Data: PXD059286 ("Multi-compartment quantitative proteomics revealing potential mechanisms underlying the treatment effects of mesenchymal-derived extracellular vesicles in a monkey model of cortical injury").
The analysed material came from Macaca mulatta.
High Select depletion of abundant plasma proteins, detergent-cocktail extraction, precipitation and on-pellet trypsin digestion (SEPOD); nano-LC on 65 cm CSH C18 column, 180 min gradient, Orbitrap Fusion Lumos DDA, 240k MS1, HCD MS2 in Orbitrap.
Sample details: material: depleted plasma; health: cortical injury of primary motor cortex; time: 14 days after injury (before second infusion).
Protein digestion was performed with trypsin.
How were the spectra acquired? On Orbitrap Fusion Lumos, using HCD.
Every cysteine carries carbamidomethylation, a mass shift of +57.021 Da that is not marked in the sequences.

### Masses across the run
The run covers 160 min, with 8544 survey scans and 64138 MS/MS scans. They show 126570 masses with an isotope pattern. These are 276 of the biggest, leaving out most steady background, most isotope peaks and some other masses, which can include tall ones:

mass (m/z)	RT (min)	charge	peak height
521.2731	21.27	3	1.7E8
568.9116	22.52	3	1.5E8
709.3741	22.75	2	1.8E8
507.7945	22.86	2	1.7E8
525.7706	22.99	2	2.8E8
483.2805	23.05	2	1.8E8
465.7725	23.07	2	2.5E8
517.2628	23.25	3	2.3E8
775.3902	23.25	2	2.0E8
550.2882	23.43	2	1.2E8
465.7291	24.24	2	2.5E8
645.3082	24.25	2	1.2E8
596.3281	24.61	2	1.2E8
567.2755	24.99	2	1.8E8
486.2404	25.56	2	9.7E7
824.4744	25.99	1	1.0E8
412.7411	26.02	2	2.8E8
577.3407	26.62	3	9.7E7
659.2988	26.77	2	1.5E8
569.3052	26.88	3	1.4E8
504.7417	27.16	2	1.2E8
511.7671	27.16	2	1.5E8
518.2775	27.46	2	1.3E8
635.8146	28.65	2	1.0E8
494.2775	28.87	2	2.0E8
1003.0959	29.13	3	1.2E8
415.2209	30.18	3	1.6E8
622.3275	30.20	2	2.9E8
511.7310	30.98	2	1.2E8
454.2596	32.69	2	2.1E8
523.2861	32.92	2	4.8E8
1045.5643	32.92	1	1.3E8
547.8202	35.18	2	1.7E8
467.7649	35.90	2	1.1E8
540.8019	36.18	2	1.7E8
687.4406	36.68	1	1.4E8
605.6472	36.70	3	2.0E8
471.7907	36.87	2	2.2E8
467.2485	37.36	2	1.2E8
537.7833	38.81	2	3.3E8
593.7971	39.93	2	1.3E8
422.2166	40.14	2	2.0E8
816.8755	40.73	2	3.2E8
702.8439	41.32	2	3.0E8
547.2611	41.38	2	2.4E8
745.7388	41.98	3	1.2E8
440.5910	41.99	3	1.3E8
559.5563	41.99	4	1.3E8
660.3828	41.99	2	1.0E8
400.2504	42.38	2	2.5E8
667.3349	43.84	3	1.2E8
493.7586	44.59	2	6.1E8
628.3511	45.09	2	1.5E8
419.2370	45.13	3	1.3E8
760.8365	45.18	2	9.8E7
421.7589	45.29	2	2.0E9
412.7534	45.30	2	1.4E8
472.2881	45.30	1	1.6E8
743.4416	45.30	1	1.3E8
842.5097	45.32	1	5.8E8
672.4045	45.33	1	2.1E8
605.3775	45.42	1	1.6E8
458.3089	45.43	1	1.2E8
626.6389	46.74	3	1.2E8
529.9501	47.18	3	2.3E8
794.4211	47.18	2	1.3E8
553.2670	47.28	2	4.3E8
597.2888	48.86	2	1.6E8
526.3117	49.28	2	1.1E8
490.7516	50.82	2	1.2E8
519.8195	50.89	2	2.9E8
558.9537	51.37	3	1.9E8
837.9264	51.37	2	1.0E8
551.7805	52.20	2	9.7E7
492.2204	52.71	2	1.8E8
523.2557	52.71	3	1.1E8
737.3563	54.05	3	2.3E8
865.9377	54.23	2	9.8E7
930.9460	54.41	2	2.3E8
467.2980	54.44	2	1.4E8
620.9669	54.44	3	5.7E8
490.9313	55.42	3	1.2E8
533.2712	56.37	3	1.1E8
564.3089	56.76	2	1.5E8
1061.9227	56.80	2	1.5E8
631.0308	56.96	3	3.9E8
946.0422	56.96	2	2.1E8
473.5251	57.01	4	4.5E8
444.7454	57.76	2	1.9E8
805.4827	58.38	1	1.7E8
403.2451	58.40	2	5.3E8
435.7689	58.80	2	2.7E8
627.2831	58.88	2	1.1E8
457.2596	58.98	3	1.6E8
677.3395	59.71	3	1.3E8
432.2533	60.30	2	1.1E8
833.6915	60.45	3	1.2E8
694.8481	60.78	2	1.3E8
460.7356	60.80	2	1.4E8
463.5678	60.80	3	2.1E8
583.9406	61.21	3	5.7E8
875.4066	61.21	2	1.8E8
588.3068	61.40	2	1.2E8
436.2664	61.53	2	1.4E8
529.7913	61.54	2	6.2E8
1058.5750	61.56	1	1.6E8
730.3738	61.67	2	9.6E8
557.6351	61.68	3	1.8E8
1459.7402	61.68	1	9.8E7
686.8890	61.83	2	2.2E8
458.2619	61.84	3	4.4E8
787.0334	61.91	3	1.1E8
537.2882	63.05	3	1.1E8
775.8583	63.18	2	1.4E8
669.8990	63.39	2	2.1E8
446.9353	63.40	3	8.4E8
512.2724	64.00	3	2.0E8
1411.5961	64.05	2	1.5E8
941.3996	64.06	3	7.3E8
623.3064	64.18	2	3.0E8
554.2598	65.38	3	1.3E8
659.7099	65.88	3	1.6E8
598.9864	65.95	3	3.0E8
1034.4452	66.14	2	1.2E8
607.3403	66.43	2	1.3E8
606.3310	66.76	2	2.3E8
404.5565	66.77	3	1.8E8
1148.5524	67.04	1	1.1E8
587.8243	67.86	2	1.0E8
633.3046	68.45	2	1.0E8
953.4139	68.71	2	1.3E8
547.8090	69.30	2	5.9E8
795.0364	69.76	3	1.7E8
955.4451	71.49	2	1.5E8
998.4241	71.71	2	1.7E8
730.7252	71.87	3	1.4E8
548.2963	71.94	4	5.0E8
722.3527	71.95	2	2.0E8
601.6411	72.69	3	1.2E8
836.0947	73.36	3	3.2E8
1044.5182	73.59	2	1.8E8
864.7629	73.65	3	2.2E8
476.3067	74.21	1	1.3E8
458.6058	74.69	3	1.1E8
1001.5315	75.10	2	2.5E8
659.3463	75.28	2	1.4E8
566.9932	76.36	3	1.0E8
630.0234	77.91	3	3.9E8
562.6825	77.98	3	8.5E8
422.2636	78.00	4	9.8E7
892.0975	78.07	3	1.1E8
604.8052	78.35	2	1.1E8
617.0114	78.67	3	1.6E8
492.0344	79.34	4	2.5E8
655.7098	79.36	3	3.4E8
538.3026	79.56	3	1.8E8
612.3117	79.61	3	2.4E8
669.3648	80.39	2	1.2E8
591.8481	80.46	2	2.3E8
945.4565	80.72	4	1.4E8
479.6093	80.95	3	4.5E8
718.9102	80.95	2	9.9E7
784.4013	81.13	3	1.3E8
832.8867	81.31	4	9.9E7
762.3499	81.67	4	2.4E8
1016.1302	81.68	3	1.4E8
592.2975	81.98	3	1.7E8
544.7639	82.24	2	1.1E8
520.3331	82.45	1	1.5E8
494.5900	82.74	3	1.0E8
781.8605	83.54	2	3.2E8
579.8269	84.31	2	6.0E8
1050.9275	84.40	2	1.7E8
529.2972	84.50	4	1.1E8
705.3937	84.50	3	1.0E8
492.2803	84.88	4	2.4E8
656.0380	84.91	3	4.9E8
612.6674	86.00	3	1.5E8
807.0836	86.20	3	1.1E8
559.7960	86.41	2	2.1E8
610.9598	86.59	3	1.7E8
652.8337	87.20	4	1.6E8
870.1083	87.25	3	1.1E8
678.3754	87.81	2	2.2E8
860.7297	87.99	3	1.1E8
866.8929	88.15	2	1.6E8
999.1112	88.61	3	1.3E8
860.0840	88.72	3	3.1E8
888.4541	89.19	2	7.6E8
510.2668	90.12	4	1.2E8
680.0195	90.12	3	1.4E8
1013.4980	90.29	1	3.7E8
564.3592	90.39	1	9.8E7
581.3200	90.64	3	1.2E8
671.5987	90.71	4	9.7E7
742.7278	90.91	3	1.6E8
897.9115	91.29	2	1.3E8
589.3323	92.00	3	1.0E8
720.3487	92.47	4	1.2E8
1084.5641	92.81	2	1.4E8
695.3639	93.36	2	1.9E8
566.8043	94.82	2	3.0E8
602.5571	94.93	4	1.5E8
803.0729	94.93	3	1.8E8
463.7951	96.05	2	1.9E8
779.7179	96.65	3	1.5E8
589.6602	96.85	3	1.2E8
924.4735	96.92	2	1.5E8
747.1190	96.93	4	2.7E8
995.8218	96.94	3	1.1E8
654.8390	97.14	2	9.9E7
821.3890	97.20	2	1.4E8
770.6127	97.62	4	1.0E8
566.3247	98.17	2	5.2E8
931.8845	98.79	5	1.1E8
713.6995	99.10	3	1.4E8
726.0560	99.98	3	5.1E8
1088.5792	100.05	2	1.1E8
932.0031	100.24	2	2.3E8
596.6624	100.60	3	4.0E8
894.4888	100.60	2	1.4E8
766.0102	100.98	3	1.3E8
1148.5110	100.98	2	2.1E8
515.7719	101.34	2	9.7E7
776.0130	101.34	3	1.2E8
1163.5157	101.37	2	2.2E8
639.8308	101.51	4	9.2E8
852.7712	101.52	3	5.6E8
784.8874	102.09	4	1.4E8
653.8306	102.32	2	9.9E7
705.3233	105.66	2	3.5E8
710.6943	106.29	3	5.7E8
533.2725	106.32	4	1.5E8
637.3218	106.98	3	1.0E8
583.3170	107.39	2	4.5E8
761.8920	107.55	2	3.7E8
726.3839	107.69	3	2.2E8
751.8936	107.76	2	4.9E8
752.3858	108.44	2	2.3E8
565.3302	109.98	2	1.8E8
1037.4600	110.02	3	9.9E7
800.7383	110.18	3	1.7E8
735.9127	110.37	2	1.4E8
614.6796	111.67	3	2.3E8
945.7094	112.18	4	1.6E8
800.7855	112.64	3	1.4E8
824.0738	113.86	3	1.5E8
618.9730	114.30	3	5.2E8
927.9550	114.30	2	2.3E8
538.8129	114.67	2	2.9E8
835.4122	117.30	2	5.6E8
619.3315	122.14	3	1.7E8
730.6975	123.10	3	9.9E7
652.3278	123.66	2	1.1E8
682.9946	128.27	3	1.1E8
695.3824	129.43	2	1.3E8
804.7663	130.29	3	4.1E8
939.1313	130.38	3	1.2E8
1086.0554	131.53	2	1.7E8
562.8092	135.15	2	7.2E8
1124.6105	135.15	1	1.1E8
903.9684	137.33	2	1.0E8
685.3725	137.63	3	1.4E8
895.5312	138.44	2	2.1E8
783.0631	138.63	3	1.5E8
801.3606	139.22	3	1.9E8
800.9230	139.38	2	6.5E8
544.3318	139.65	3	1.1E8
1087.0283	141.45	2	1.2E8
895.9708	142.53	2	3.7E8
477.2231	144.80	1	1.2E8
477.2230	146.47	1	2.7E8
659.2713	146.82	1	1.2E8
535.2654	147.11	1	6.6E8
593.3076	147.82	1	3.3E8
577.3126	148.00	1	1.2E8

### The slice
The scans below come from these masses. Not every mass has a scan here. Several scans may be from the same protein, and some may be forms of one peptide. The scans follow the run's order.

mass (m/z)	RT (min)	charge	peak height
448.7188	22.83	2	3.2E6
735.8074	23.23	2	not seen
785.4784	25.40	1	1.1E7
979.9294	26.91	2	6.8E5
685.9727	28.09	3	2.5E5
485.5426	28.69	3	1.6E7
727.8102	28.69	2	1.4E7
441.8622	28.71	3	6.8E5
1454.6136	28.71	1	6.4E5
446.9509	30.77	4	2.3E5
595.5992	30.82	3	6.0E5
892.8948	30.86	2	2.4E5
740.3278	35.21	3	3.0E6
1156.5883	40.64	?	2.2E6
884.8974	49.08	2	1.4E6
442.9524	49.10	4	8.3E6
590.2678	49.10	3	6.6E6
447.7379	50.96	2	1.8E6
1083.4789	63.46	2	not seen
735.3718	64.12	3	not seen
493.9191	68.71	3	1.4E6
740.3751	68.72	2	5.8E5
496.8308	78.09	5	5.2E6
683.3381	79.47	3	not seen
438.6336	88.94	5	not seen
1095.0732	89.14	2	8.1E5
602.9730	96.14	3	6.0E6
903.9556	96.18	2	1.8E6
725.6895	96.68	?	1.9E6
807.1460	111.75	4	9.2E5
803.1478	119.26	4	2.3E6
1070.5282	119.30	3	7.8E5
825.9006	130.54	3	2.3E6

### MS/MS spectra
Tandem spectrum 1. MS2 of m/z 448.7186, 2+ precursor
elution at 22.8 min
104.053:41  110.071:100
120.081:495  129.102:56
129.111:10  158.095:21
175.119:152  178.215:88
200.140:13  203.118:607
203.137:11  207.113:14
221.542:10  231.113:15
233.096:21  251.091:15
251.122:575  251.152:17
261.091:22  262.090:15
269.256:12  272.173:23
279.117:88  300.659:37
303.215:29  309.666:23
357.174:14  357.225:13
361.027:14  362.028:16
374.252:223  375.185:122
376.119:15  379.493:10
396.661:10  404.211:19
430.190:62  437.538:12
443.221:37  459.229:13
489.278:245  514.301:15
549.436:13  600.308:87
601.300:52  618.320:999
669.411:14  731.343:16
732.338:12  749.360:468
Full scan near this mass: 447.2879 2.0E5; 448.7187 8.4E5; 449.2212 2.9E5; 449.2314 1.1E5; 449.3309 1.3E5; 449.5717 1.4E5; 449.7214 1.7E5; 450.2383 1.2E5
Peak assignments: {"175.12": "y_1", "303.22": "y_2", "374.25": "y_3", "489.28": "y_4", "618.32": "y_5", "309.67": "y_5²⁺", "749.36": "y_6", "375.19": "y_6²⁺", "279.12": "b_2", "158.10": "y_1-NH3", "357.23": "y_3-NH3", "600.31": "y_5-H2O", "601.30": "y_5-NH3", "300.66": "y_5-H2O²⁺", "732.34": "y_6-NH3", "251.12": "a_2", "200.14": "int AK", "233.10": "int ME-CO", "261.09": "int ME", "376.12": "int MED", "104.05": "imm M", "120.08": "imm F"}
Sequence: FMEDAKR
Posterior probability: 99%

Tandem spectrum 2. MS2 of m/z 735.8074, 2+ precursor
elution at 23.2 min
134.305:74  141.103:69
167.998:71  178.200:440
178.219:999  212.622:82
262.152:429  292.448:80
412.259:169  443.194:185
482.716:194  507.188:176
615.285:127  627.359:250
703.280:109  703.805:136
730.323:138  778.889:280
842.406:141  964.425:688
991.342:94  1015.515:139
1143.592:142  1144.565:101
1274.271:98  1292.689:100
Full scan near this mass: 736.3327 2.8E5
Peak assignments: {"262.15": "y_2", "615.29": "y_5", "964.43": "y_8", "482.72": "y_8²⁺", "507.19": "b_4", "443.19": "b_4-CH4SO", "703.81": "precursor-CH4SO²⁺", "703.28": "int PHDTHD"}
Sequence: M[Oxidation]PFDPHDTHDSR
Posterior probability: 90%

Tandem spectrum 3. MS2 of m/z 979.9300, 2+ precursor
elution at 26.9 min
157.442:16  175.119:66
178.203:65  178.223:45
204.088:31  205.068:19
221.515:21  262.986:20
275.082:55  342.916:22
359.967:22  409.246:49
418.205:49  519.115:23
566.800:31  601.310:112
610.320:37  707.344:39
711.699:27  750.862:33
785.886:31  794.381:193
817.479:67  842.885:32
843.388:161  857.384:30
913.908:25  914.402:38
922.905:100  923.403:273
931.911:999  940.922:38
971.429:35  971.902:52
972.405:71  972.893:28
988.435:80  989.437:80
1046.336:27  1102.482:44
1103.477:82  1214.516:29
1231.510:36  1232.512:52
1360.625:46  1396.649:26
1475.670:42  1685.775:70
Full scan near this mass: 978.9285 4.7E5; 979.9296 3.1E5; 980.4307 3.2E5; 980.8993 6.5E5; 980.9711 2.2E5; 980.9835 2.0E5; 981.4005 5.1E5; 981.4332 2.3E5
Peak assignments: {"175.12": "y_1", "418.21": "y_3", "988.44": "y_8", "1102.48": "y_9", "1231.51": "y_10", "842.89": "y_14²⁺", "922.91": "y_15²⁺", "275.08": "b_2", "857.38": "b_7", "971.43": "b_8", "913.91": "y_15-H2O²⁺", "914.40": "y_15-NH3²⁺", "989.44": "y_8+i", "1232.51": "y_10+i"}
Sequence: NCPLDKENPTQEDQDR
Posterior probability: 99%

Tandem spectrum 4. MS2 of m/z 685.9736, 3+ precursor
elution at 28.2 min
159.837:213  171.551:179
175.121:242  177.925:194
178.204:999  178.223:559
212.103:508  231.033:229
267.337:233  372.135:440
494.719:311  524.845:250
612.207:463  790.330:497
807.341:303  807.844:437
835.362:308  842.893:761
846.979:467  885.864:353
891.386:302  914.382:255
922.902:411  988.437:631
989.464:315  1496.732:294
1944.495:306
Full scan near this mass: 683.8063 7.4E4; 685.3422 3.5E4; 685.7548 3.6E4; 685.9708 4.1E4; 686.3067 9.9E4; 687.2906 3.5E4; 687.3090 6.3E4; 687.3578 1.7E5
Relative to scan 3, the neutral mass is about 97.05 Da heavier. The peaks in common include scan 3's y_1, y_8, y_14²⁺ and y_15²⁺. Moved by the same mass: that scan's b_2 to 372.14 (b_3 here).
Peak assignments: {"175.12": "y_1", "790.33": "y_6", "891.39": "y_7", "988.44": "y_8", "494.72": "y_8²⁺", "842.89": "y_14²⁺", "922.90": "y_15²⁺", "212.10": "b_2", "372.14": "b_3", "914.38": "y_15-NH3²⁺"}
Sequence: PNCPLDKENPTQEDQDR
Posterior probability: 90%

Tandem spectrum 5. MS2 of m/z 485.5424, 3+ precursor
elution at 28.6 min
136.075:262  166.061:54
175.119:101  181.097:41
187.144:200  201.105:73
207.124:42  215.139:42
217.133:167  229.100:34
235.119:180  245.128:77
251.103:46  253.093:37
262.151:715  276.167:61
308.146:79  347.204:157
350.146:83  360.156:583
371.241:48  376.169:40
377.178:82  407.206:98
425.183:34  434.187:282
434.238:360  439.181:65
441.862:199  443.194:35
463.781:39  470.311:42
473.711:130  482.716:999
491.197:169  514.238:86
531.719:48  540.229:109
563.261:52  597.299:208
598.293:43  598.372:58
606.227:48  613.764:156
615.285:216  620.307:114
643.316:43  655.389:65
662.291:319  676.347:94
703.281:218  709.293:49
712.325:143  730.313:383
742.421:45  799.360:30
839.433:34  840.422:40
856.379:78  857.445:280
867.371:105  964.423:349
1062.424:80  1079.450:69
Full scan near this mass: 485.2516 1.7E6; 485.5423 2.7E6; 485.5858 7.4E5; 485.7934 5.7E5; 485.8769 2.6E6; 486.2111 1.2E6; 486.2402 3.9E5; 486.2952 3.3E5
Relative to scan 2, the neutral mass is about 15.99 Da lighter. The peaks in common include that scan's y_2, y_5, y_8 and y_8²⁺. Shifted by that mass: that scan's b_4 to 491.20.
Peak assignments: {"175.12": "y_1", "262.15": "y_2", "377.18": "y_3", "514.24": "y_4", "615.29": "y_5", "308.15": "y_5²⁺", "730.31": "y_6", "867.37": "y_7", "434.19": "y_7²⁺", "964.42": "y_8", "482.72": "y_8²⁺", "1079.45": "y_9", "540.23": "y_9²⁺", "613.76": "y_10²⁺", "662.29": "y_11²⁺", "441.86": "y_11³⁺", "229.10": "b_2", "376.17": "b_3", "491.20": "b_4", "245.13": "y_2-NH3", "360.16": "y_3-NH3", "425.18": "y_7-H2O²⁺", "473.71": "y_8-H2O²⁺", "1062.42": "y_9-NH3", "531.72": "y_9-NH3²⁺", "201.11": "a_2", "207.12": "int PH-CO", "235.12": "int PH", "253.09": "int HD", "350.15": "int DPH", "703.28": "int PHDTHD", "709.29": "int PFDPHD"}
Sequence: MPFDPHDTHDSR
Posterior probability: 99%

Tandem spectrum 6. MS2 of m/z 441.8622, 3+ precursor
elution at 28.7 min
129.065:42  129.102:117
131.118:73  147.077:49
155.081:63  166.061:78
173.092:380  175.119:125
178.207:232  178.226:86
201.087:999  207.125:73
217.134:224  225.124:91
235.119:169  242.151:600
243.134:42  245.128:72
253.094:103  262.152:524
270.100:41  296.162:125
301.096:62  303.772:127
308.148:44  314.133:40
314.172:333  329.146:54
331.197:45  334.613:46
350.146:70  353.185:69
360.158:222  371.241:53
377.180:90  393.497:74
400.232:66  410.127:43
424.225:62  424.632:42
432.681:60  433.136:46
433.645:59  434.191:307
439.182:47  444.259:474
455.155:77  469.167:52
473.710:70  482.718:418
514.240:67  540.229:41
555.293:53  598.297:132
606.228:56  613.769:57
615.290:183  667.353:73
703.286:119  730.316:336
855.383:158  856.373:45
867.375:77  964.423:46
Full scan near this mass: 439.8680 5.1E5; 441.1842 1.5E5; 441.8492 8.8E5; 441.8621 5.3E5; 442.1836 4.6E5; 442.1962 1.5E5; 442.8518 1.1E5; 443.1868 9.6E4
Against scan 5, the neutral mass is about 131.04 Da lighter. The two peak together, so the shorter may have broken off the longer in the ion source. The peaks in common include that scan's y_5²⁺, y_6, y_7, y_7²⁺, y_8, y_8²⁺, y_9²⁺ and y_10²⁺. Shifted by that mass: that scan's b_3 to 245.13 (b_2 here), b_4 to 360.16 (b_3 here).
Peak assignments: {"175.12": "y_1", "262.15": "y_2", "377.18": "y_3", "514.24": "y_4", "615.29": "y_5", "308.15": "y_5²⁺", "730.32": "y_6", "867.38": "y_7", "434.19": "y_7²⁺", "964.42": "y_8", "482.72": "y_8²⁺", "540.23": "y_9²⁺", "613.77": "y_10²⁺", "245.13": "b_2", "360.16": "b_3", "473.71": "y_8-H2O²⁺", "217.13": "a_2", "350.15": "int DPH", "469.17": "int DTHD", "703.29": "int PHDTHD"}
Sequence: PFDPHDTHDSR
Posterior probability: 99%

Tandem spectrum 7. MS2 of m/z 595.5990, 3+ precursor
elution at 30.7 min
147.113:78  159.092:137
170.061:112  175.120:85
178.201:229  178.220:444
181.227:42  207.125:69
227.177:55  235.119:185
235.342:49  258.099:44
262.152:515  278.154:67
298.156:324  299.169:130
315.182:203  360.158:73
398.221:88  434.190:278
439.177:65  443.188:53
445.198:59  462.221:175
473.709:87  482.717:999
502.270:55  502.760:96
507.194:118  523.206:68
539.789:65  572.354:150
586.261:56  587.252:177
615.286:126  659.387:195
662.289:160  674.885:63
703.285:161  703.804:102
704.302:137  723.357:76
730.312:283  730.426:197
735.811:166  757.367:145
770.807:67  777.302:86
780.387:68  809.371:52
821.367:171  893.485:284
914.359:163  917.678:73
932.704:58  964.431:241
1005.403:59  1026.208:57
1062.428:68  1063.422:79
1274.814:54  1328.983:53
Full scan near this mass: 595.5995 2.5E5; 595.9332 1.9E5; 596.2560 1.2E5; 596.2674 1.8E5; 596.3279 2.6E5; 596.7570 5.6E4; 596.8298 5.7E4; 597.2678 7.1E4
Relative to scan 2, the neutral mass is about 314.17 Da heavier. Shared peaks include that scan's y_2, y_5, y_8 and y_8²⁺. Shifted by that mass: that scan's b_4 to 821.37 (b_6 here).
Peak assignments: {"175.12": "y_1", "262.15": "y_2", "615.29": "y_5", "730.31": "y_6", "434.19": "y_7²⁺", "964.43": "y_8", "482.72": "y_8²⁺", "662.29": "y_11²⁺", "735.81": "y_12²⁺", "315.18": "b_2", "462.22": "b_3", "821.37": "b_6", "473.71": "y_8-H2O²⁺", "1062.43": "y_9-NH3", "298.16": "b_2-NH3", "398.22": "b_3-CH4SO", "757.37": "b_6-CH4SO", "207.13": "int PH-CO", "235.12": "int PH", "360.16": "int PFD", "507.19": "int M[Oxidation]PFD", "703.29": "int PHDTHD", "159.09": "imm W"}
Sequence: WKM[Oxidation]PFDPHDTHDSR
Posterior probability: 99%
Probably mixed in: LGQYASPTAKR, 2+, precursor 596.33. Ions: y_5 572.35, y_6 659.39, y_7 730.43, y_8 893.49

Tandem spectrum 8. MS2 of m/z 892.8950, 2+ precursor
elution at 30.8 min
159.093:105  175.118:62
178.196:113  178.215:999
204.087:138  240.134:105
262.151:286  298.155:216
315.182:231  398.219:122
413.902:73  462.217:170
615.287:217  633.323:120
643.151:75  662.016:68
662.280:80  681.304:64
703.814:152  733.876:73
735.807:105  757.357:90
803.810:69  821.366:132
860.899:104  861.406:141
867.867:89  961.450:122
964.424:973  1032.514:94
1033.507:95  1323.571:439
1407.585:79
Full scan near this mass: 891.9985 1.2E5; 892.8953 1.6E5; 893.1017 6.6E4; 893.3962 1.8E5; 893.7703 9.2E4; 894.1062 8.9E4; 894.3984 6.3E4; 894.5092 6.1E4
The same neutral mass as scan 7, in a different charge state and at about the same time. The peaks in common include that scan's b_2, b_3, b_6, y_1, y_2, y_5, y_8 and y_12²⁺.
Peak assignments: {"175.12": "y_1", "262.15": "y_2", "615.29": "y_5", "964.42": "y_8", "1323.57": "y_11", "735.81": "y_12²⁺", "315.18": "b_2", "462.22": "b_3", "821.37": "b_6", "298.16": "b_2-NH3", "398.22": "b_3-CH4SO", "860.90": "precursor-CH4SO²⁺", "159.09": "imm W", "861.41": "precursor-CH4SO²⁺+i"}
Sequence: WKM[Oxidation]PFDPHDTHDSR
Posterior probability: 90%

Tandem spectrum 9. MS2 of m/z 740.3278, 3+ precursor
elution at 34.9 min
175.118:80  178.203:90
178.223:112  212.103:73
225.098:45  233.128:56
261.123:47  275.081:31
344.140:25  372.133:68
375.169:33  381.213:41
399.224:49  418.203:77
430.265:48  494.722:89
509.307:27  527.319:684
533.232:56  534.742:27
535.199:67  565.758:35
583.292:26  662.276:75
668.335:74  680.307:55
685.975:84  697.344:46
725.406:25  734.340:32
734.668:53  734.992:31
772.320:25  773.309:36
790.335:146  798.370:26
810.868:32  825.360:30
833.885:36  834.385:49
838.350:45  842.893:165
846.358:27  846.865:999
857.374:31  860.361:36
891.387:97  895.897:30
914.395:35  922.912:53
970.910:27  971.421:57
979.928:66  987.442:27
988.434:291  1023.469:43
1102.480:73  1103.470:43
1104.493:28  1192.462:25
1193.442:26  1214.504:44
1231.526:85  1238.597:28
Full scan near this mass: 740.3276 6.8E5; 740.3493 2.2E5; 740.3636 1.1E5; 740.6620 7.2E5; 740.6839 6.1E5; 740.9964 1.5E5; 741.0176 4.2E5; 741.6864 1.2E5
Compared with scan 4, the neutral mass is about 163.06 Da heavier. The peaks in common include that scan's y_1, y_6, y_7, y_8, y_14²⁺ and y_15²⁺. Moved by the same mass: scan 4's b_2 to 375.17 (b_3 here), b_3 to 535.20 (b_4 here).
Peak assignments: {"175.12": "y_1", "418.20": "y_3", "533.23": "y_4", "662.28": "y_5", "790.34": "y_6", "891.39": "y_7", "988.43": "y_8", "1102.48": "y_9", "680.31": "y_11²⁺", "842.89": "y_14²⁺", "922.91": "y_15²⁺", "979.93": "y_16²⁺", "685.98": "y_17³⁺", "261.12": "b_2", "375.17": "b_3", "535.20": "b_4", "860.36": "b_7", "494.72": "b_8²⁺", "1231.53": "b_10", "772.32": "y_6-H2O", "773.31": "y_6-NH3", "833.89": "y_14-H2O²⁺", "834.39": "y_14-NH3²⁺", "914.40": "y_15-NH3²⁺", "970.91": "y_16-H2O²⁺", "971.42": "b_8-NH3", "1214.50": "b_10-NH3", "233.13": "a_2", "372.13": "int PNC"}
Sequence: YPNCPLDKENPTQEDQDR
Posterior probability: 99%

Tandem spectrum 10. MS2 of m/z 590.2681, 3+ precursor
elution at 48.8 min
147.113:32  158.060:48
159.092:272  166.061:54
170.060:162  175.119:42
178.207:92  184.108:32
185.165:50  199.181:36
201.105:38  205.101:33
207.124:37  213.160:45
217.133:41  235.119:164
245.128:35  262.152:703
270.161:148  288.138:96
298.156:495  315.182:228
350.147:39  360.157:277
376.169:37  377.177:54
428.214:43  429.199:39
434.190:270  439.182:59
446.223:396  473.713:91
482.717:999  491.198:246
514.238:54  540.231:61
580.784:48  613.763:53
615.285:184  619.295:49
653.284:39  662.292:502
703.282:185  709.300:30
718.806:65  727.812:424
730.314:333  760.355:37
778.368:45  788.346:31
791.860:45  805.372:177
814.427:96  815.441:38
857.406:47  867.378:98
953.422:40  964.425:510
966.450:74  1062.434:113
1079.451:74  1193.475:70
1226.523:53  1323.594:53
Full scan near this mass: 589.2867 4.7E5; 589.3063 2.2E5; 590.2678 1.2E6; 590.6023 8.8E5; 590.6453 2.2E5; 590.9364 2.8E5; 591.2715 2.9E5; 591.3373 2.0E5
Relative to scan 7, the neutral mass is about 15.99 Da lighter. Shared peaks include that scan's y_1, y_2, y_5, y_6, y_7²⁺, y_8, y_8²⁺ and y_11²⁺. Moved by the same mass, divided by the ion's charge: scan 7's b_3 to 446.22, b_6 to 805.37, y_12²⁺ to 727.81.
Peak assignments: {"175.12": "y_1", "262.15": "y_2", "377.18": "y_3", "514.24": "y_4", "615.29": "y_5", "730.31": "y_6", "867.38": "y_7", "434.19": "y_7²⁺", "964.43": "y_8", "482.72": "y_8²⁺", "1079.45": "y_9", "540.23": "y_9²⁺", "1226.52": "y_10", "613.76": "y_10²⁺", "662.29": "y_11²⁺", "727.81": "y_12²⁺", "791.86": "y_13²⁺", "315.18": "b_2", "446.22": "b_3", "805.37": "b_6", "245.13": "y_2-NH3", "360.16": "y_3-NH3", "473.71": "y_8-H2O²⁺", "1062.43": "y_9-NH3", "653.28": "y_11-H2O²⁺", "718.81": "y_12-H2O²⁺", "298.16": "b_2-NH3", "428.21": "b_3-H2O", "429.20": "b_3-NH3", "788.35": "b_6-NH3", "207.12": "int PH-CO", "235.12": "int PH", "350.15": "int DPH", "376.17": "int MPF", "491.20": "int MPFD", "703.28": "int PHDTHD", "709.30": "int PFDPHD", "159.09": "imm W"}
Sequence: WKMPFDPHDTHDSR
Posterior probability: 99%

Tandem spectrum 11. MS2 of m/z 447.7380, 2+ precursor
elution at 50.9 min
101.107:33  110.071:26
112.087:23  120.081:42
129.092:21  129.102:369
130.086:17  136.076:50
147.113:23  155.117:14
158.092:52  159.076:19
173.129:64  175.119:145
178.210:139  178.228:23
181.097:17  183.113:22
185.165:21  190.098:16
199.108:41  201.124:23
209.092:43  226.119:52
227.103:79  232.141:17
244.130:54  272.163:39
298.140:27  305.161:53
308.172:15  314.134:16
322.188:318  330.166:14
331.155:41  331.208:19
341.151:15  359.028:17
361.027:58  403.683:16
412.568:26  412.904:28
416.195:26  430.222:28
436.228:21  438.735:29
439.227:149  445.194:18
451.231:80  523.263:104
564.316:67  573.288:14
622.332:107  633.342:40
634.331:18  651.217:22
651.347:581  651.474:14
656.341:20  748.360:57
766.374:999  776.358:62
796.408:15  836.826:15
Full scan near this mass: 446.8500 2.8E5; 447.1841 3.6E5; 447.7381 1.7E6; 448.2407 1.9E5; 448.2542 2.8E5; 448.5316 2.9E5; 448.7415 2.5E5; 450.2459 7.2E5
Peak assignments: {"175.12": "y_1", "322.19": "y_2", "451.23": "y_3", "564.32": "y_4", "651.35": "y_5", "766.37": "y_6", "244.13": "b_2", "573.29": "b_5", "158.09": "y_1-NH3", "305.16": "y_2-NH3", "633.34": "y_5-H2O", "748.36": "y_6-H2O", "226.12": "b_2-H2O", "227.10": "b_2-NH3", "314.13": "b_3-NH3", "101.11": "a_1", "438.74": "precursor-H2O²⁺", "439.23": "precursor-NH3²⁺", "173.13": "int SL-CO", "183.11": "int SL-H2O", "201.12": "int SL", "330.17": "int SLE", "445.19": "int DSLE", "112.09": "imm R-NH3", "120.08": "imm F"}
Sequence: KDSLEFR
Posterior probability: 99%

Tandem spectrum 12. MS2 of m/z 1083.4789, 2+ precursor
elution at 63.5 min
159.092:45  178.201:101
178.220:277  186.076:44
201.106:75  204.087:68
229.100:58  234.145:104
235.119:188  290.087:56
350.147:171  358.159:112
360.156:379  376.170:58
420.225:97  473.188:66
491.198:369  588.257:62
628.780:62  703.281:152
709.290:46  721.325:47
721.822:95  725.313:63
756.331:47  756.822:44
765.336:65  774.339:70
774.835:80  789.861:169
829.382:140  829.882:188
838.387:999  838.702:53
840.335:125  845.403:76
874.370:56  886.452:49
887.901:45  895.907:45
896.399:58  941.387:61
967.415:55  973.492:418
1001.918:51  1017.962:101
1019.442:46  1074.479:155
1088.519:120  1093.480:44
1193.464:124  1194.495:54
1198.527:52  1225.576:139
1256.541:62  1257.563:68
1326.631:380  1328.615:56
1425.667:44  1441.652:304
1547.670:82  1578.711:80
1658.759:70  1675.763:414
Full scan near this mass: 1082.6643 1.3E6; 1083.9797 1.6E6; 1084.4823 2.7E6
Compared with scan 5, the neutral mass is about 711.34 Da heavier. Recurring here: scan 5's b_2, b_3 and b_4. Moved by the same mass: scan 5's y_1 to 886.45 (y_6 here), y_2 to 973.49 (y_7 here), y_3 to 1088.52 (y_8 here), y_4 to 1225.58 (y_9 here), y_5 to 1326.63 (y_10 here).
Peak assignments: {"234.15": "y_2", "420.23": "y_3", "886.45": "y_6", "973.49": "y_7", "1088.52": "y_8", "1225.58": "y_9", "1326.63": "y_10", "1441.65": "y_11", "721.33": "y_11²⁺", "1578.71": "y_12", "789.86": "y_12²⁺", "1675.76": "y_13", "838.39": "y_13²⁺", "895.91": "y_14²⁺", "1017.96": "y_16²⁺", "229.10": "b_2", "376.17": "b_3", "491.20": "b_4", "725.31": "b_6", "840.34": "b_7", "941.39": "b_8", "1193.46": "b_10", "829.38": "y_13-H2O²⁺", "358.16": "b_3-H2O", "473.19": "b_4-H2O", "1001.92": "b_16-NH3²⁺", "201.11": "a_2", "1074.48": "precursor-H2O²⁺", "235.12": "int PH", "350.15": "int DPH", "360.16": "int PFD", "588.26": "int PHDTH", "703.28": "int PHDTHD", "709.29": "int PFDPHD", "159.09": "imm W", "829.88": "y_13-H2O²⁺+i"}
Sequence: MPFDPHDTHDSRFYWSK
Posterior probability: 99%

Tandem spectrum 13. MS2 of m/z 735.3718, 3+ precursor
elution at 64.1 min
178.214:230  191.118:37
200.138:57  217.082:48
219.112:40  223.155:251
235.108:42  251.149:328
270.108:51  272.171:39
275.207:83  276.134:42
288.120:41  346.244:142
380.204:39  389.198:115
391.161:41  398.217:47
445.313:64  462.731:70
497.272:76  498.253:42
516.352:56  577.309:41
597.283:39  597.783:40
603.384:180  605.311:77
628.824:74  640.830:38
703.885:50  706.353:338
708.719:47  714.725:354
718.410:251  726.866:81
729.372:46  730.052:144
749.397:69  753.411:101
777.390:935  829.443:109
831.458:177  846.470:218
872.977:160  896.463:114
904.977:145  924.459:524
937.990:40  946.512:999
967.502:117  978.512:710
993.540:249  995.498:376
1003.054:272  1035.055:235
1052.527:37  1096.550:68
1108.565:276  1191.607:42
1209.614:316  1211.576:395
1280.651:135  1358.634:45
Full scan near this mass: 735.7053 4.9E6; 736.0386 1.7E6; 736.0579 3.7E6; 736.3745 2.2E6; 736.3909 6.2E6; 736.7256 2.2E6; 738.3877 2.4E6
Peak assignments: {"275.21": "y_2", "346.24": "y_3", "445.31": "y_4", "516.35": "y_5", "603.38": "y_6", "718.41": "y_7", "846.47": "y_8", "993.54": "y_9", "497.27": "y_9²⁺", "1108.57": "y_10", "1209.61": "y_11", "605.31": "y_11²⁺", "1280.65": "y_12", "640.83": "y_12²⁺", "577.31": "b_5", "706.35": "b_6", "777.39": "b_7", "389.20": "b_7²⁺", "924.46": "b_8", "462.73": "b_8²⁺", "995.50": "b_9", "498.25": "b_9²⁺", "1096.55": "b_10", "1211.58": "b_11", "1358.63": "b_12", "829.44": "y_8-NH3", "1191.61": "y_11-H2O", "597.28": "b_11-H2O²⁺", "597.78": "b_11-NH3²⁺", "749.40": "a_7", "896.46": "a_8", "967.50": "a_9", "729.37": "precursor-H2O³⁺", "191.12": "int AF-CO", "200.14": "int AK", "217.08": "int SE", "219.11": "int AF", "270.11": "int SEA-H2O", "276.13": "int FQ", "288.12": "int SEA", "391.16": "int DFQ"}
Sequence: RLYGSEAFATDFQDSAVAKK
Posterior probability: 99%

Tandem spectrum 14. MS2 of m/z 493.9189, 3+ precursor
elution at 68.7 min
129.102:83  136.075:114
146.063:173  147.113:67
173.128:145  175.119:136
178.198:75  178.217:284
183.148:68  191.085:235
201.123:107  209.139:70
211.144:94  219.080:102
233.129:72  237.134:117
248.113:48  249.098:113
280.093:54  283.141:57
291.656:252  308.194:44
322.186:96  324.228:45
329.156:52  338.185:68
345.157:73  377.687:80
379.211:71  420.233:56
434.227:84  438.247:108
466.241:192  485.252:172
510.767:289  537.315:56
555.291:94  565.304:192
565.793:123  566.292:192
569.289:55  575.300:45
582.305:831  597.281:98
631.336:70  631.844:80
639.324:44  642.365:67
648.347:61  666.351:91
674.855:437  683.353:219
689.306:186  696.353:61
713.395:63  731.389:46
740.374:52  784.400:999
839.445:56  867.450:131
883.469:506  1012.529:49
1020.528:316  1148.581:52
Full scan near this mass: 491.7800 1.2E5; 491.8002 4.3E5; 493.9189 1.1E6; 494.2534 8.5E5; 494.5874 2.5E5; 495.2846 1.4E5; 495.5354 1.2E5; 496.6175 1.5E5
Peak assignments: {"175.12": "y_1", "322.19": "y_2", "485.25": "y_3", "582.31": "y_4", "291.66": "y_4²⁺", "683.35": "y_5", "784.40": "y_6", "883.47": "y_7", "1020.53": "y_8", "510.77": "y_8²⁺", "1148.58": "y_9", "631.34": "y_10²⁺", "674.86": "y_11²⁺", "219.08": "b_2", "597.28": "b_5", "696.35": "b_6", "283.14": "y_4-NH3²⁺", "565.79": "y_9-H2O²⁺", "191.09": "a_2", "569.29": "a_5", "740.37": "precursor²⁺", "173.13": "int SL-CO", "201.12": "int SL", "209.14": "int HV-CO", "237.13": "int HV", "338.19": "int HVT", "379.21": "int LQH", "466.24": "int SLQH", "136.08": "imm Y"}
Sequence: MSLQHVTTPYFR
Posterior probability: 99%

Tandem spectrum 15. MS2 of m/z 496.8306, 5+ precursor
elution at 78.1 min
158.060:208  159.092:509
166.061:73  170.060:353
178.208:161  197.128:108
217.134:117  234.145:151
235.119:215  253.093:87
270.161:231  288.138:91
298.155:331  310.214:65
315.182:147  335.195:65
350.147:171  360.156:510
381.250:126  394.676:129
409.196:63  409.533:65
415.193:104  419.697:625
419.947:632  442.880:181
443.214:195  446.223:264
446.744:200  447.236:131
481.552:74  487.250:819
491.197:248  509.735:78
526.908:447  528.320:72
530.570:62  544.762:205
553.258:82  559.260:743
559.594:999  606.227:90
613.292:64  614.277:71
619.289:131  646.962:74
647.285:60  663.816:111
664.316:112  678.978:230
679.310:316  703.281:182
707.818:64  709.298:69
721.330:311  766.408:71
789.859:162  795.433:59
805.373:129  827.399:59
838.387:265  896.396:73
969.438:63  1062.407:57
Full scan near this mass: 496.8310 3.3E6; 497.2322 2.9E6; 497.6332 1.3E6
Against scan 12, the neutral mass is about 314.17 Da heavier. The peaks in common include scan 12's y_2, y_11²⁺, y_12²⁺ and y_13²⁺. Shifted by that mass: scan 12's b_4 to 805.37 (b_6 here).
Peak assignments: {"234.15": "y_2", "487.25": "y_7²⁺", "544.76": "y_8²⁺", "613.29": "y_9²⁺", "409.20": "y_9³⁺", "663.82": "y_10²⁺", "442.88": "y_10³⁺", "721.33": "y_11²⁺", "789.86": "y_12²⁺", "526.91": "y_12³⁺", "838.39": "y_13²⁺", "559.26": "y_13³⁺", "969.44": "y_15²⁺", "678.98": "y_16³⁺", "315.18": "b_2", "446.22": "b_3", "805.37": "b_6", "298.16": "b_2-NH3", "394.68": "b_6-NH3²⁺", "235.12": "int PH", "253.09": "int HD", "350.15": "int DPH", "360.16": "int PFD", "491.20": "int MPFD", "703.28": "int PHDTHD", "709.30": "int PFDPHD", "159.09": "imm W", "409.53": "y_9³⁺+i", "443.21": "y_10³⁺+i", "559.59": "y_13³⁺+i", "664.32": "y_10²⁺+i", "679.31": "y_16³⁺+i"}
Sequence: WKMPFDPHDTHDSRFYWSK
Posterior probability: 99%

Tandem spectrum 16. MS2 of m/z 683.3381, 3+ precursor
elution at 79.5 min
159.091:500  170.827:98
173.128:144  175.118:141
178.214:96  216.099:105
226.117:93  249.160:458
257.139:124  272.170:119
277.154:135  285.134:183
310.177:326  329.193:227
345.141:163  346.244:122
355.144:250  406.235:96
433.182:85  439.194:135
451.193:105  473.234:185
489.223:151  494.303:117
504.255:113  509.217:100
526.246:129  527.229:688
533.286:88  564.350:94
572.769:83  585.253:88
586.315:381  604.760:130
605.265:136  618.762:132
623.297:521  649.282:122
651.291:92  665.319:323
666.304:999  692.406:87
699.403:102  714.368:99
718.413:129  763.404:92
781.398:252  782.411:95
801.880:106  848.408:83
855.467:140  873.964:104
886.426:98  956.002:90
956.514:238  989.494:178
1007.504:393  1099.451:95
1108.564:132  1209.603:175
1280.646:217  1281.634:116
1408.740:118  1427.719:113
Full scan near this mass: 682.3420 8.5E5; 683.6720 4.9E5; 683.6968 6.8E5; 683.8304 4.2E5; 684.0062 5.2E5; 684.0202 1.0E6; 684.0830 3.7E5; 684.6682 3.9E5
Against scan 13, this peptide measures about 156.10 Da lighter. Shared peaks include scan 13's y_3, y_7, y_10, y_11 and y_12.
Peak assignments: {"346.24": "y_3", "718.41": "y_7", "1108.56": "y_10", "1209.60": "y_11", "1280.65": "y_12", "1427.72": "y_13", "714.37": "y_13²⁺", "886.43": "y_17²⁺", "277.15": "b_2", "249.16": "a_2"}
Sequence: LYGSEAFATDFQDSAVAKK
Posterior probability: 90%

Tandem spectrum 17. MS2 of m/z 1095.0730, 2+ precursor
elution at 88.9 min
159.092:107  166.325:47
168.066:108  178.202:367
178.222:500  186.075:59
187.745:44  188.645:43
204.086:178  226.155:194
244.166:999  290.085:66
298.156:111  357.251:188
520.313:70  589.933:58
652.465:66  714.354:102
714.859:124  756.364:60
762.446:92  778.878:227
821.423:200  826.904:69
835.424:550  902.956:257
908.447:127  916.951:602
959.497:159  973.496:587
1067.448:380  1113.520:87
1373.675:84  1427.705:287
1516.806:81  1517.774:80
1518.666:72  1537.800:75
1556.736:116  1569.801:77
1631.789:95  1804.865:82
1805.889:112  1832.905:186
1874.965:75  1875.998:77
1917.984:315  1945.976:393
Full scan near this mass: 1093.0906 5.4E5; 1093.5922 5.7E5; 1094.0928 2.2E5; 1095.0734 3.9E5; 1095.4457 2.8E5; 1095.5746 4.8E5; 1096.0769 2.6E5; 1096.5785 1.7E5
Peak assignments: {"244.17": "y_2", "357.25": "y_3", "520.31": "y_4", "762.45": "y_6", "1874.97": "y_15", "1427.71": "b_11", "714.35": "b_11²⁺", "1556.74": "b_12", "778.88": "b_12²⁺", "835.42": "b_13²⁺", "1832.91": "b_14", "916.95": "b_14²⁺", "1945.98": "b_15", "973.50": "b_15²⁺", "226.16": "y_2-H2O", "298.16": "b_2-NH3", "826.90": "b_13-NH3²⁺", "908.45": "b_14-NH3²⁺", "1917.98": "a_15", "159.09": "imm W", "714.86": "b_11²⁺+i"}
Sequence: WKDSLEFRHIDELYLPK
Posterior probability: 90%

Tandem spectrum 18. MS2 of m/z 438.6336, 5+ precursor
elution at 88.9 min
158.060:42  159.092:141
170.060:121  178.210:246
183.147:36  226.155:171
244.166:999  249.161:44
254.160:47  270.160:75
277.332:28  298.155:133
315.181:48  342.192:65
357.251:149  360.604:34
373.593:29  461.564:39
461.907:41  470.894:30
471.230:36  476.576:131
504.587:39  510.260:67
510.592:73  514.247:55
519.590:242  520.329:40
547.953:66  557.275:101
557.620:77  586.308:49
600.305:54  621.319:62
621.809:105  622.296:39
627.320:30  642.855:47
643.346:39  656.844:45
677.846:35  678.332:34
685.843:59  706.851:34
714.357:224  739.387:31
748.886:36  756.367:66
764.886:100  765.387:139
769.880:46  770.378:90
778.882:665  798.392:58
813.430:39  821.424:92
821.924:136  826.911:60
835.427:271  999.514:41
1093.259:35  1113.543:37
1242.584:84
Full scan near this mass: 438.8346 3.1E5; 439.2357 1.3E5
Same neutral mass as scan 17, in a different charge state and at about the same time. The peaks in common include that scan's b_11²⁺, b_12²⁺, b_13²⁺, y_2 and y_3.
Peak assignments: {"244.17": "y_2", "357.25": "y_3", "315.18": "b_2", "600.31": "b_9²⁺", "656.84": "b_10²⁺", "714.36": "b_11²⁺", "476.58": "b_11³⁺", "778.88": "b_12²⁺", "519.59": "b_12³⁺", "835.43": "b_13²⁺", "557.28": "b_13³⁺", "226.16": "y_2-H2O", "298.16": "b_2-NH3", "769.88": "b_12-H2O²⁺", "770.38": "b_12-NH3²⁺", "826.91": "b_13-NH3²⁺", "159.09": "imm W"}
Sequence: WKDSLEFRHIDELYLPK
Posterior probability: 99%

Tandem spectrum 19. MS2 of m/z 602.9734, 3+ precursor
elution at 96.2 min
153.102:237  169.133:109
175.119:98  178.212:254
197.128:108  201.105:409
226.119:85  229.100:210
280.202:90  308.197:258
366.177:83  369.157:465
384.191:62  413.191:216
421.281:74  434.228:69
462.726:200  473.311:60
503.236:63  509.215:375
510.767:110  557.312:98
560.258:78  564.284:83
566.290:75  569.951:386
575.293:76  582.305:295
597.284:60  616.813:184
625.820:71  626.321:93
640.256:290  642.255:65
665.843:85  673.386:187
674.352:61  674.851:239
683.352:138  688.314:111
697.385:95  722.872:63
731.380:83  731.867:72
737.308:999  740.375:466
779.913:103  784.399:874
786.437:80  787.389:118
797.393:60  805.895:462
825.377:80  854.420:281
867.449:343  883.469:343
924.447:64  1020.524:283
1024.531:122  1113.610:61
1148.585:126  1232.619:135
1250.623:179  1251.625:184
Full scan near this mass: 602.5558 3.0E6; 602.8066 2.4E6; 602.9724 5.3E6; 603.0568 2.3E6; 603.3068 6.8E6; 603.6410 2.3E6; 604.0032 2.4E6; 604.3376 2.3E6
Compared with scan 14, this peptide measures about 327.16 Da heavier. The peaks in common include scan 14's y_4, y_5, y_6, y_7, y_8, y_8²⁺, y_9 and y_11²⁺. Moved by the same mass: that scan's b_5 to 924.45 (b_8 here).
Peak assignments: {"175.12": "y_1", "582.31": "y_4", "683.35": "y_5", "784.40": "y_6", "883.47": "y_7", "1020.52": "y_8", "510.77": "y_8²⁺", "1148.59": "y_9", "674.85": "y_11²⁺", "740.38": "y_12²⁺", "805.90": "y_13²⁺", "854.42": "y_14²⁺", "569.95": "y_14³⁺", "197.13": "b_2", "787.39": "b_7", "924.45": "b_8", "462.73": "b_8²⁺", "384.19": "y_6-NH3²⁺", "665.84": "y_11-H2O²⁺", "731.87": "y_12-NH3²⁺", "169.13": "a_2", "688.31": "int PMMSLQ"}
Sequence: VPMMSLQHVTTPYFR
Posterior probability: 99%
Probably mixed in: DHLHGPPLPQGTPPLLPMSCSR, 4+, precursor 602.56. Ions: b_3 366.18, b_4 503.24, y_4 509.22, b_5 560.26, y_5 640.26, y_6 737.31, b_8 867.45, b_12 1250.62

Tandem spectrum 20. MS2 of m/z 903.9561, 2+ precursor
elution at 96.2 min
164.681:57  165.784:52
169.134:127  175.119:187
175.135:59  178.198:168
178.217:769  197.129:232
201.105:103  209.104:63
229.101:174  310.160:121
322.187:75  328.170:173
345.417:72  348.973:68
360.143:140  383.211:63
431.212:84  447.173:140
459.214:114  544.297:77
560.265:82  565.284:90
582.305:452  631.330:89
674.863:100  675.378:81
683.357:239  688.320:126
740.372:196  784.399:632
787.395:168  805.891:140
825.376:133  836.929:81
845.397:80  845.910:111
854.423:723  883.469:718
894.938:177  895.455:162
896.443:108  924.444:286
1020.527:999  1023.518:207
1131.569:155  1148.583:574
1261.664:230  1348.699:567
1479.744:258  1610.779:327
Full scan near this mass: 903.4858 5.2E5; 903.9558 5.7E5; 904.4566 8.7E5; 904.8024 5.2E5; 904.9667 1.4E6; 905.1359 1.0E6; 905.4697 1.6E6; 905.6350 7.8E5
The same neutral mass as scan 19, at another charge and at about the same time. Recurring here: that scan's y_6, y_7, y_8, y_9, y_11²⁺, y_12²⁺, y_13²⁺ and y_14²⁺.
Peak assignments: {"175.12": "y_1", "322.19": "y_2", "582.31": "y_4", "683.36": "y_5", "784.40": "y_6", "883.47": "y_7", "1020.53": "y_8", "1148.58": "y_9", "1261.66": "y_10", "631.33": "y_10²⁺", "1348.70": "y_11", "674.86": "y_11²⁺", "1479.74": "y_12", "740.37": "y_12²⁺", "1610.78": "y_13", "805.89": "y_13²⁺", "854.42": "y_14²⁺", "197.13": "b_2", "328.17": "b_3", "459.21": "b_4", "787.40": "b_7", "924.44": "b_8", "1023.52": "b_9", "565.28": "y_4-NH3", "1131.57": "y_9-NH3", "845.91": "y_14-NH3²⁺", "310.16": "b_3-H2O", "169.13": "a_2", "431.21": "a_4", "896.44": "a_8", "894.94": "precursor-H2O²⁺", "895.46": "precursor-NH3²⁺", "201.11": "int PM-CO", "229.10": "int PM", "360.14": "int PMM", "447.17": "int PMMS", "688.32": "int PMMSLQ"}
Sequence: VPMMSLQHVTTPYFR
Posterior probability: 99%

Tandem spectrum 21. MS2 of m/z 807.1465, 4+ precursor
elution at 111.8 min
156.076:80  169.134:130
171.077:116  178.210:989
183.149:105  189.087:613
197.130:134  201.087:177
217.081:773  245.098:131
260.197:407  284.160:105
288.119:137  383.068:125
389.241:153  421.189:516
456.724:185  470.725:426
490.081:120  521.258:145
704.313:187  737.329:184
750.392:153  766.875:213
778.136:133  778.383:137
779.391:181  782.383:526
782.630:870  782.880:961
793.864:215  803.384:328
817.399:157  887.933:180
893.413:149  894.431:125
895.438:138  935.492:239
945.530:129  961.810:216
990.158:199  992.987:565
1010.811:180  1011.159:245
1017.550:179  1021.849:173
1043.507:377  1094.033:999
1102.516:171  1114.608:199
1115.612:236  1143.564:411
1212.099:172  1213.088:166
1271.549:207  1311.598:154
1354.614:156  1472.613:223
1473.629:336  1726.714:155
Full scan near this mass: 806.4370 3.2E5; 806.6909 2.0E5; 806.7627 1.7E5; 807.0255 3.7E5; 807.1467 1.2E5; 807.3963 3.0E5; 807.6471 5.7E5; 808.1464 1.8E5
Peak assignments: {"260.20": "y_2", "389.24": "y_3", "935.49": "y_8", "992.99": "y_16²⁺", "1043.51": "y_17²⁺", "1094.03": "y_18²⁺", "1143.56": "y_19²⁺", "1212.10": "y_20²⁺", "782.38": "y_26⁴⁺", "197.13": "b_2", "803.38": "b_7", "470.73": "b_8²⁺", "894.43": "b_15-NH3²⁺", "1311.60": "b_22-NH3²⁺", "169.13": "a_2", "704.31": "int PMM[Oxidation]SLQ", "782.63": "y_26⁴⁺+i", "782.88": "y_26⁴⁺+2i"}
Sequence: VPMM[Oxidation]SLQHVTTPYFRDEELSCTVVELK
Posterior probability: 45%
Competing matches: VPM[Oxidation]MSLQHVTTPYFRDEELSCTVVELK, probability 40%
Localization is not certain.

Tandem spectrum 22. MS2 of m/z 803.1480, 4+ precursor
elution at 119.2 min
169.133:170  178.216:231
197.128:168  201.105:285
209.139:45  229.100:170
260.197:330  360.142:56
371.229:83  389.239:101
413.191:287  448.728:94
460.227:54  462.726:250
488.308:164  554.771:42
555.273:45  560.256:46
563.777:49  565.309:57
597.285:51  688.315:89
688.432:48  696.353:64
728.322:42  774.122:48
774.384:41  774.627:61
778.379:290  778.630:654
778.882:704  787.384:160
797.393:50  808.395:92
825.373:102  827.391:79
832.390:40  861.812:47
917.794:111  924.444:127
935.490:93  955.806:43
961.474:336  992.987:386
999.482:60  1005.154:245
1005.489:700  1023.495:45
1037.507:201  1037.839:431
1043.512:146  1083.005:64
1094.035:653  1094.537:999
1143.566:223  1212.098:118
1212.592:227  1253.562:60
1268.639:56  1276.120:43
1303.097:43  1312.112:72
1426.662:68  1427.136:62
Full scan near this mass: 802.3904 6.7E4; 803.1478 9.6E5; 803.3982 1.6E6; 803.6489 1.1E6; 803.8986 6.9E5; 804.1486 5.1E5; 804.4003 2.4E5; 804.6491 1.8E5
Relative to scan 19, the neutral mass is about 1402.66 Da heavier. Shared peaks include scan 19's b_2, b_7, b_8 and b_8²⁺. Shifted by that mass, divided by the ion's charge: that scan's y_8²⁺ to 1212.10 (y_20²⁺ here), y_14³⁺ to 1037.51 (y_26³⁺ here).
Peak assignments: {"260.20": "y_2", "389.24": "y_3", "488.31": "y_4", "935.49": "y_8", "992.99": "y_16²⁺", "1043.51": "y_17²⁺", "1094.04": "y_18²⁺", "1143.57": "y_19²⁺", "1212.10": "y_20²⁺", "808.40": "y_20³⁺", "1276.12": "y_21²⁺", "917.79": "y_23³⁺", "961.47": "y_24³⁺", "1005.15": "y_25³⁺", "1037.51": "y_26³⁺", "778.38": "y_26⁴⁺", "197.13": "b_2", "787.38": "b_7", "924.44": "b_8", "462.73": "b_8²⁺", "1312.11": "b_22²⁺", "371.23": "y_3-H2O", "1303.10": "b_22-H2O²⁺", "169.13": "a_2", "201.11": "int PM-CO", "229.10": "int PM", "360.14": "int PMM", "560.26": "int PMMSL", "688.32": "int PMMSLQ", "778.63": "y_26⁴⁺+i", "778.88": "y_26⁴⁺+2i", "1005.49": "y_25³⁺+i", "1037.84": "y_26³⁺+i", "1094.54": "y_18²⁺+i", "1212.59": "y_20²⁺+i"}
Sequence: VPMMSLQHVTTPYFRDEELSCTVVELK
Posterior probability: 99%

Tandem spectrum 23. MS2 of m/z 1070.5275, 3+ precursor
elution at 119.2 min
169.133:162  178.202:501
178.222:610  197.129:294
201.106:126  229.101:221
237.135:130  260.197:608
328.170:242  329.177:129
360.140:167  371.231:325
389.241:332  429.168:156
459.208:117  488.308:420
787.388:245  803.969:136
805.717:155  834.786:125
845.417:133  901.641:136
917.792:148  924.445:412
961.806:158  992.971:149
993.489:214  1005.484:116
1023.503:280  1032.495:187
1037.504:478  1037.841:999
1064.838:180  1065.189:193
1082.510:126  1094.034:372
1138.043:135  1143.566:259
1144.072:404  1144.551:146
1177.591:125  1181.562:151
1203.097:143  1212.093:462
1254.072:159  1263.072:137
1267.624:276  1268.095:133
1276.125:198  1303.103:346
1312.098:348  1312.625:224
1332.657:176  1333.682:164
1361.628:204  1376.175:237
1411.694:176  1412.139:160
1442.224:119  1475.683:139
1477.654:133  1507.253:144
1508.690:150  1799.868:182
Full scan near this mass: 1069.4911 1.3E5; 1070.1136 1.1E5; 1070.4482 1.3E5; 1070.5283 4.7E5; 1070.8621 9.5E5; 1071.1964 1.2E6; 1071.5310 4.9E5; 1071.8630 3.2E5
The same neutral mass as scan 22, in a different charge state and at about the same time. The peaks in common include that scan's y_3, y_4, y_16²⁺, y_18²⁺, y_19²⁺, y_20²⁺, y_21²⁺ and y_26³⁺.
Peak assignments: {"260.20": "y_2", "389.24": "y_3", "488.31": "y_4", "1177.59": "y_10", "992.97": "y_16²⁺", "1094.03": "y_18²⁺", "1143.57": "y_19²⁺", "1212.09": "y_20²⁺", "1276.13": "y_21²⁺", "1332.66": "y_22²⁺", "1376.18": "y_23²⁺", "1507.25": "y_25²⁺", "1037.50": "y_26³⁺", "197.13": "b_2", "328.17": "b_3", "459.21": "b_4", "787.39": "b_7", "924.45": "b_8", "1023.50": "b_9", "1138.04": "b_19²⁺", "1181.56": "b_20²⁺", "1312.10": "b_22²⁺", "1361.63": "b_23²⁺", "1475.68": "b_25²⁺", "371.23": "y_3-H2O", "1203.10": "y_20-H2O²⁺", "1267.62": "y_21-NH3²⁺", "1005.48": "b_9-H2O", "1303.10": "b_22-H2O²⁺", "169.13": "a_2", "1064.84": "precursor-NH3³⁺", "201.11": "int PM-CO", "229.10": "int PM", "237.14": "int HV", "360.14": "int PMM", "1037.84": "y_26³⁺+i", "1144.07": "y_19²⁺+i"}
Sequence: VPMMSLQHVTTPYFRDEELSCTVVELK
Posterior probability: 99%

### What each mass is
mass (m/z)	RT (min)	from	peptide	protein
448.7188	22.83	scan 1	FMEDAKR	SERPINA3
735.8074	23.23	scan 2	M[Oxidation]PFDPHDTHDSR	SERPINA3
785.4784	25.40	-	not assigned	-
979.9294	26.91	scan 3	NCPLDKENPTQEDQDR	SERPINA3
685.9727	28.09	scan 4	PNCPLDKENPTQEDQDR	SERPINA3
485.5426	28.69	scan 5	MPFDPHDTHDSR	SERPINA3
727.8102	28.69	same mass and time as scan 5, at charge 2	MPFDPHDTHDSR	SERPINA3
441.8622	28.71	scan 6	PFDPHDTHDSR	SERPINA3
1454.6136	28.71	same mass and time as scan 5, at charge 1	MPFDPHDTHDSR	SERPINA3
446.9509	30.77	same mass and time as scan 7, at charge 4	WKM[Oxidation]PFDPHDTHDSR	SERPINA3
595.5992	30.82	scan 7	WKM[Oxidation]PFDPHDTHDSR	SERPINA3
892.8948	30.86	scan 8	WKM[Oxidation]PFDPHDTHDSR	SERPINA3
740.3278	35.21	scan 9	YPNCPLDKENPTQEDQDR	SERPINA3
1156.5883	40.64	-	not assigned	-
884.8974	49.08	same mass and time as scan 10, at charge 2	WKMPFDPHDTHDSR	SERPINA3
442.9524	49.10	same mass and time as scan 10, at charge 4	WKMPFDPHDTHDSR	SERPINA3
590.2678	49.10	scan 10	WKMPFDPHDTHDSR	SERPINA3
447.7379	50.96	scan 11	KDSLEFR	SERPINA3
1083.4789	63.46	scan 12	MPFDPHDTHDSRFYWSK	SERPINA3
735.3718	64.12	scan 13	RLYGSEAFATDFQDSAVAKK	SERPINA3
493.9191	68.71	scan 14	MSLQHVTTPYFR	SERPINA3
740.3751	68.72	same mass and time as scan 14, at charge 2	MSLQHVTTPYFR	SERPINA3
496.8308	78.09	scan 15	WKMPFDPHDTHDSRFYWSK	SERPINA3
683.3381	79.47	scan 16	LYGSEAFATDFQDSAVAKK	SERPINA3
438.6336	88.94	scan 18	WKDSLEFRHIDELYLPK	SERPINA3
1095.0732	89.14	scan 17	WKDSLEFRHIDELYLPK	SERPINA3
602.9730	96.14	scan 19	VPMMSLQHVTTPYFR	SERPINA3
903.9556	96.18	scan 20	VPMMSLQHVTTPYFR	SERPINA3
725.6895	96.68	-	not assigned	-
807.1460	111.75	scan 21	VPMM[Oxidation]SLQHVTTPYFRDEELSCTVVELK (site uncertain)	SERPINA3
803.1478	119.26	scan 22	VPMMSLQHVTTPYFRDEELSCTVVELK	SERPINA3
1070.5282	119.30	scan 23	VPMMSLQHVTTPYFRDEELSCTVVELK	SERPINA3
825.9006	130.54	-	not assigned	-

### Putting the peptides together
- Scans 1, 2, 3, 4, 5, 6, 7, 8, 9, 10, 11, 12, 13, 14, 15, 16, 17, 18, 19, 20, 21, 22 and 23: 16 peptides of Serpin family A member 3 (SERPINA3, F6SL92). These scans cover residues 24-41, 153-178, 217-235, 241-267 and 299-315 of its 423 residues.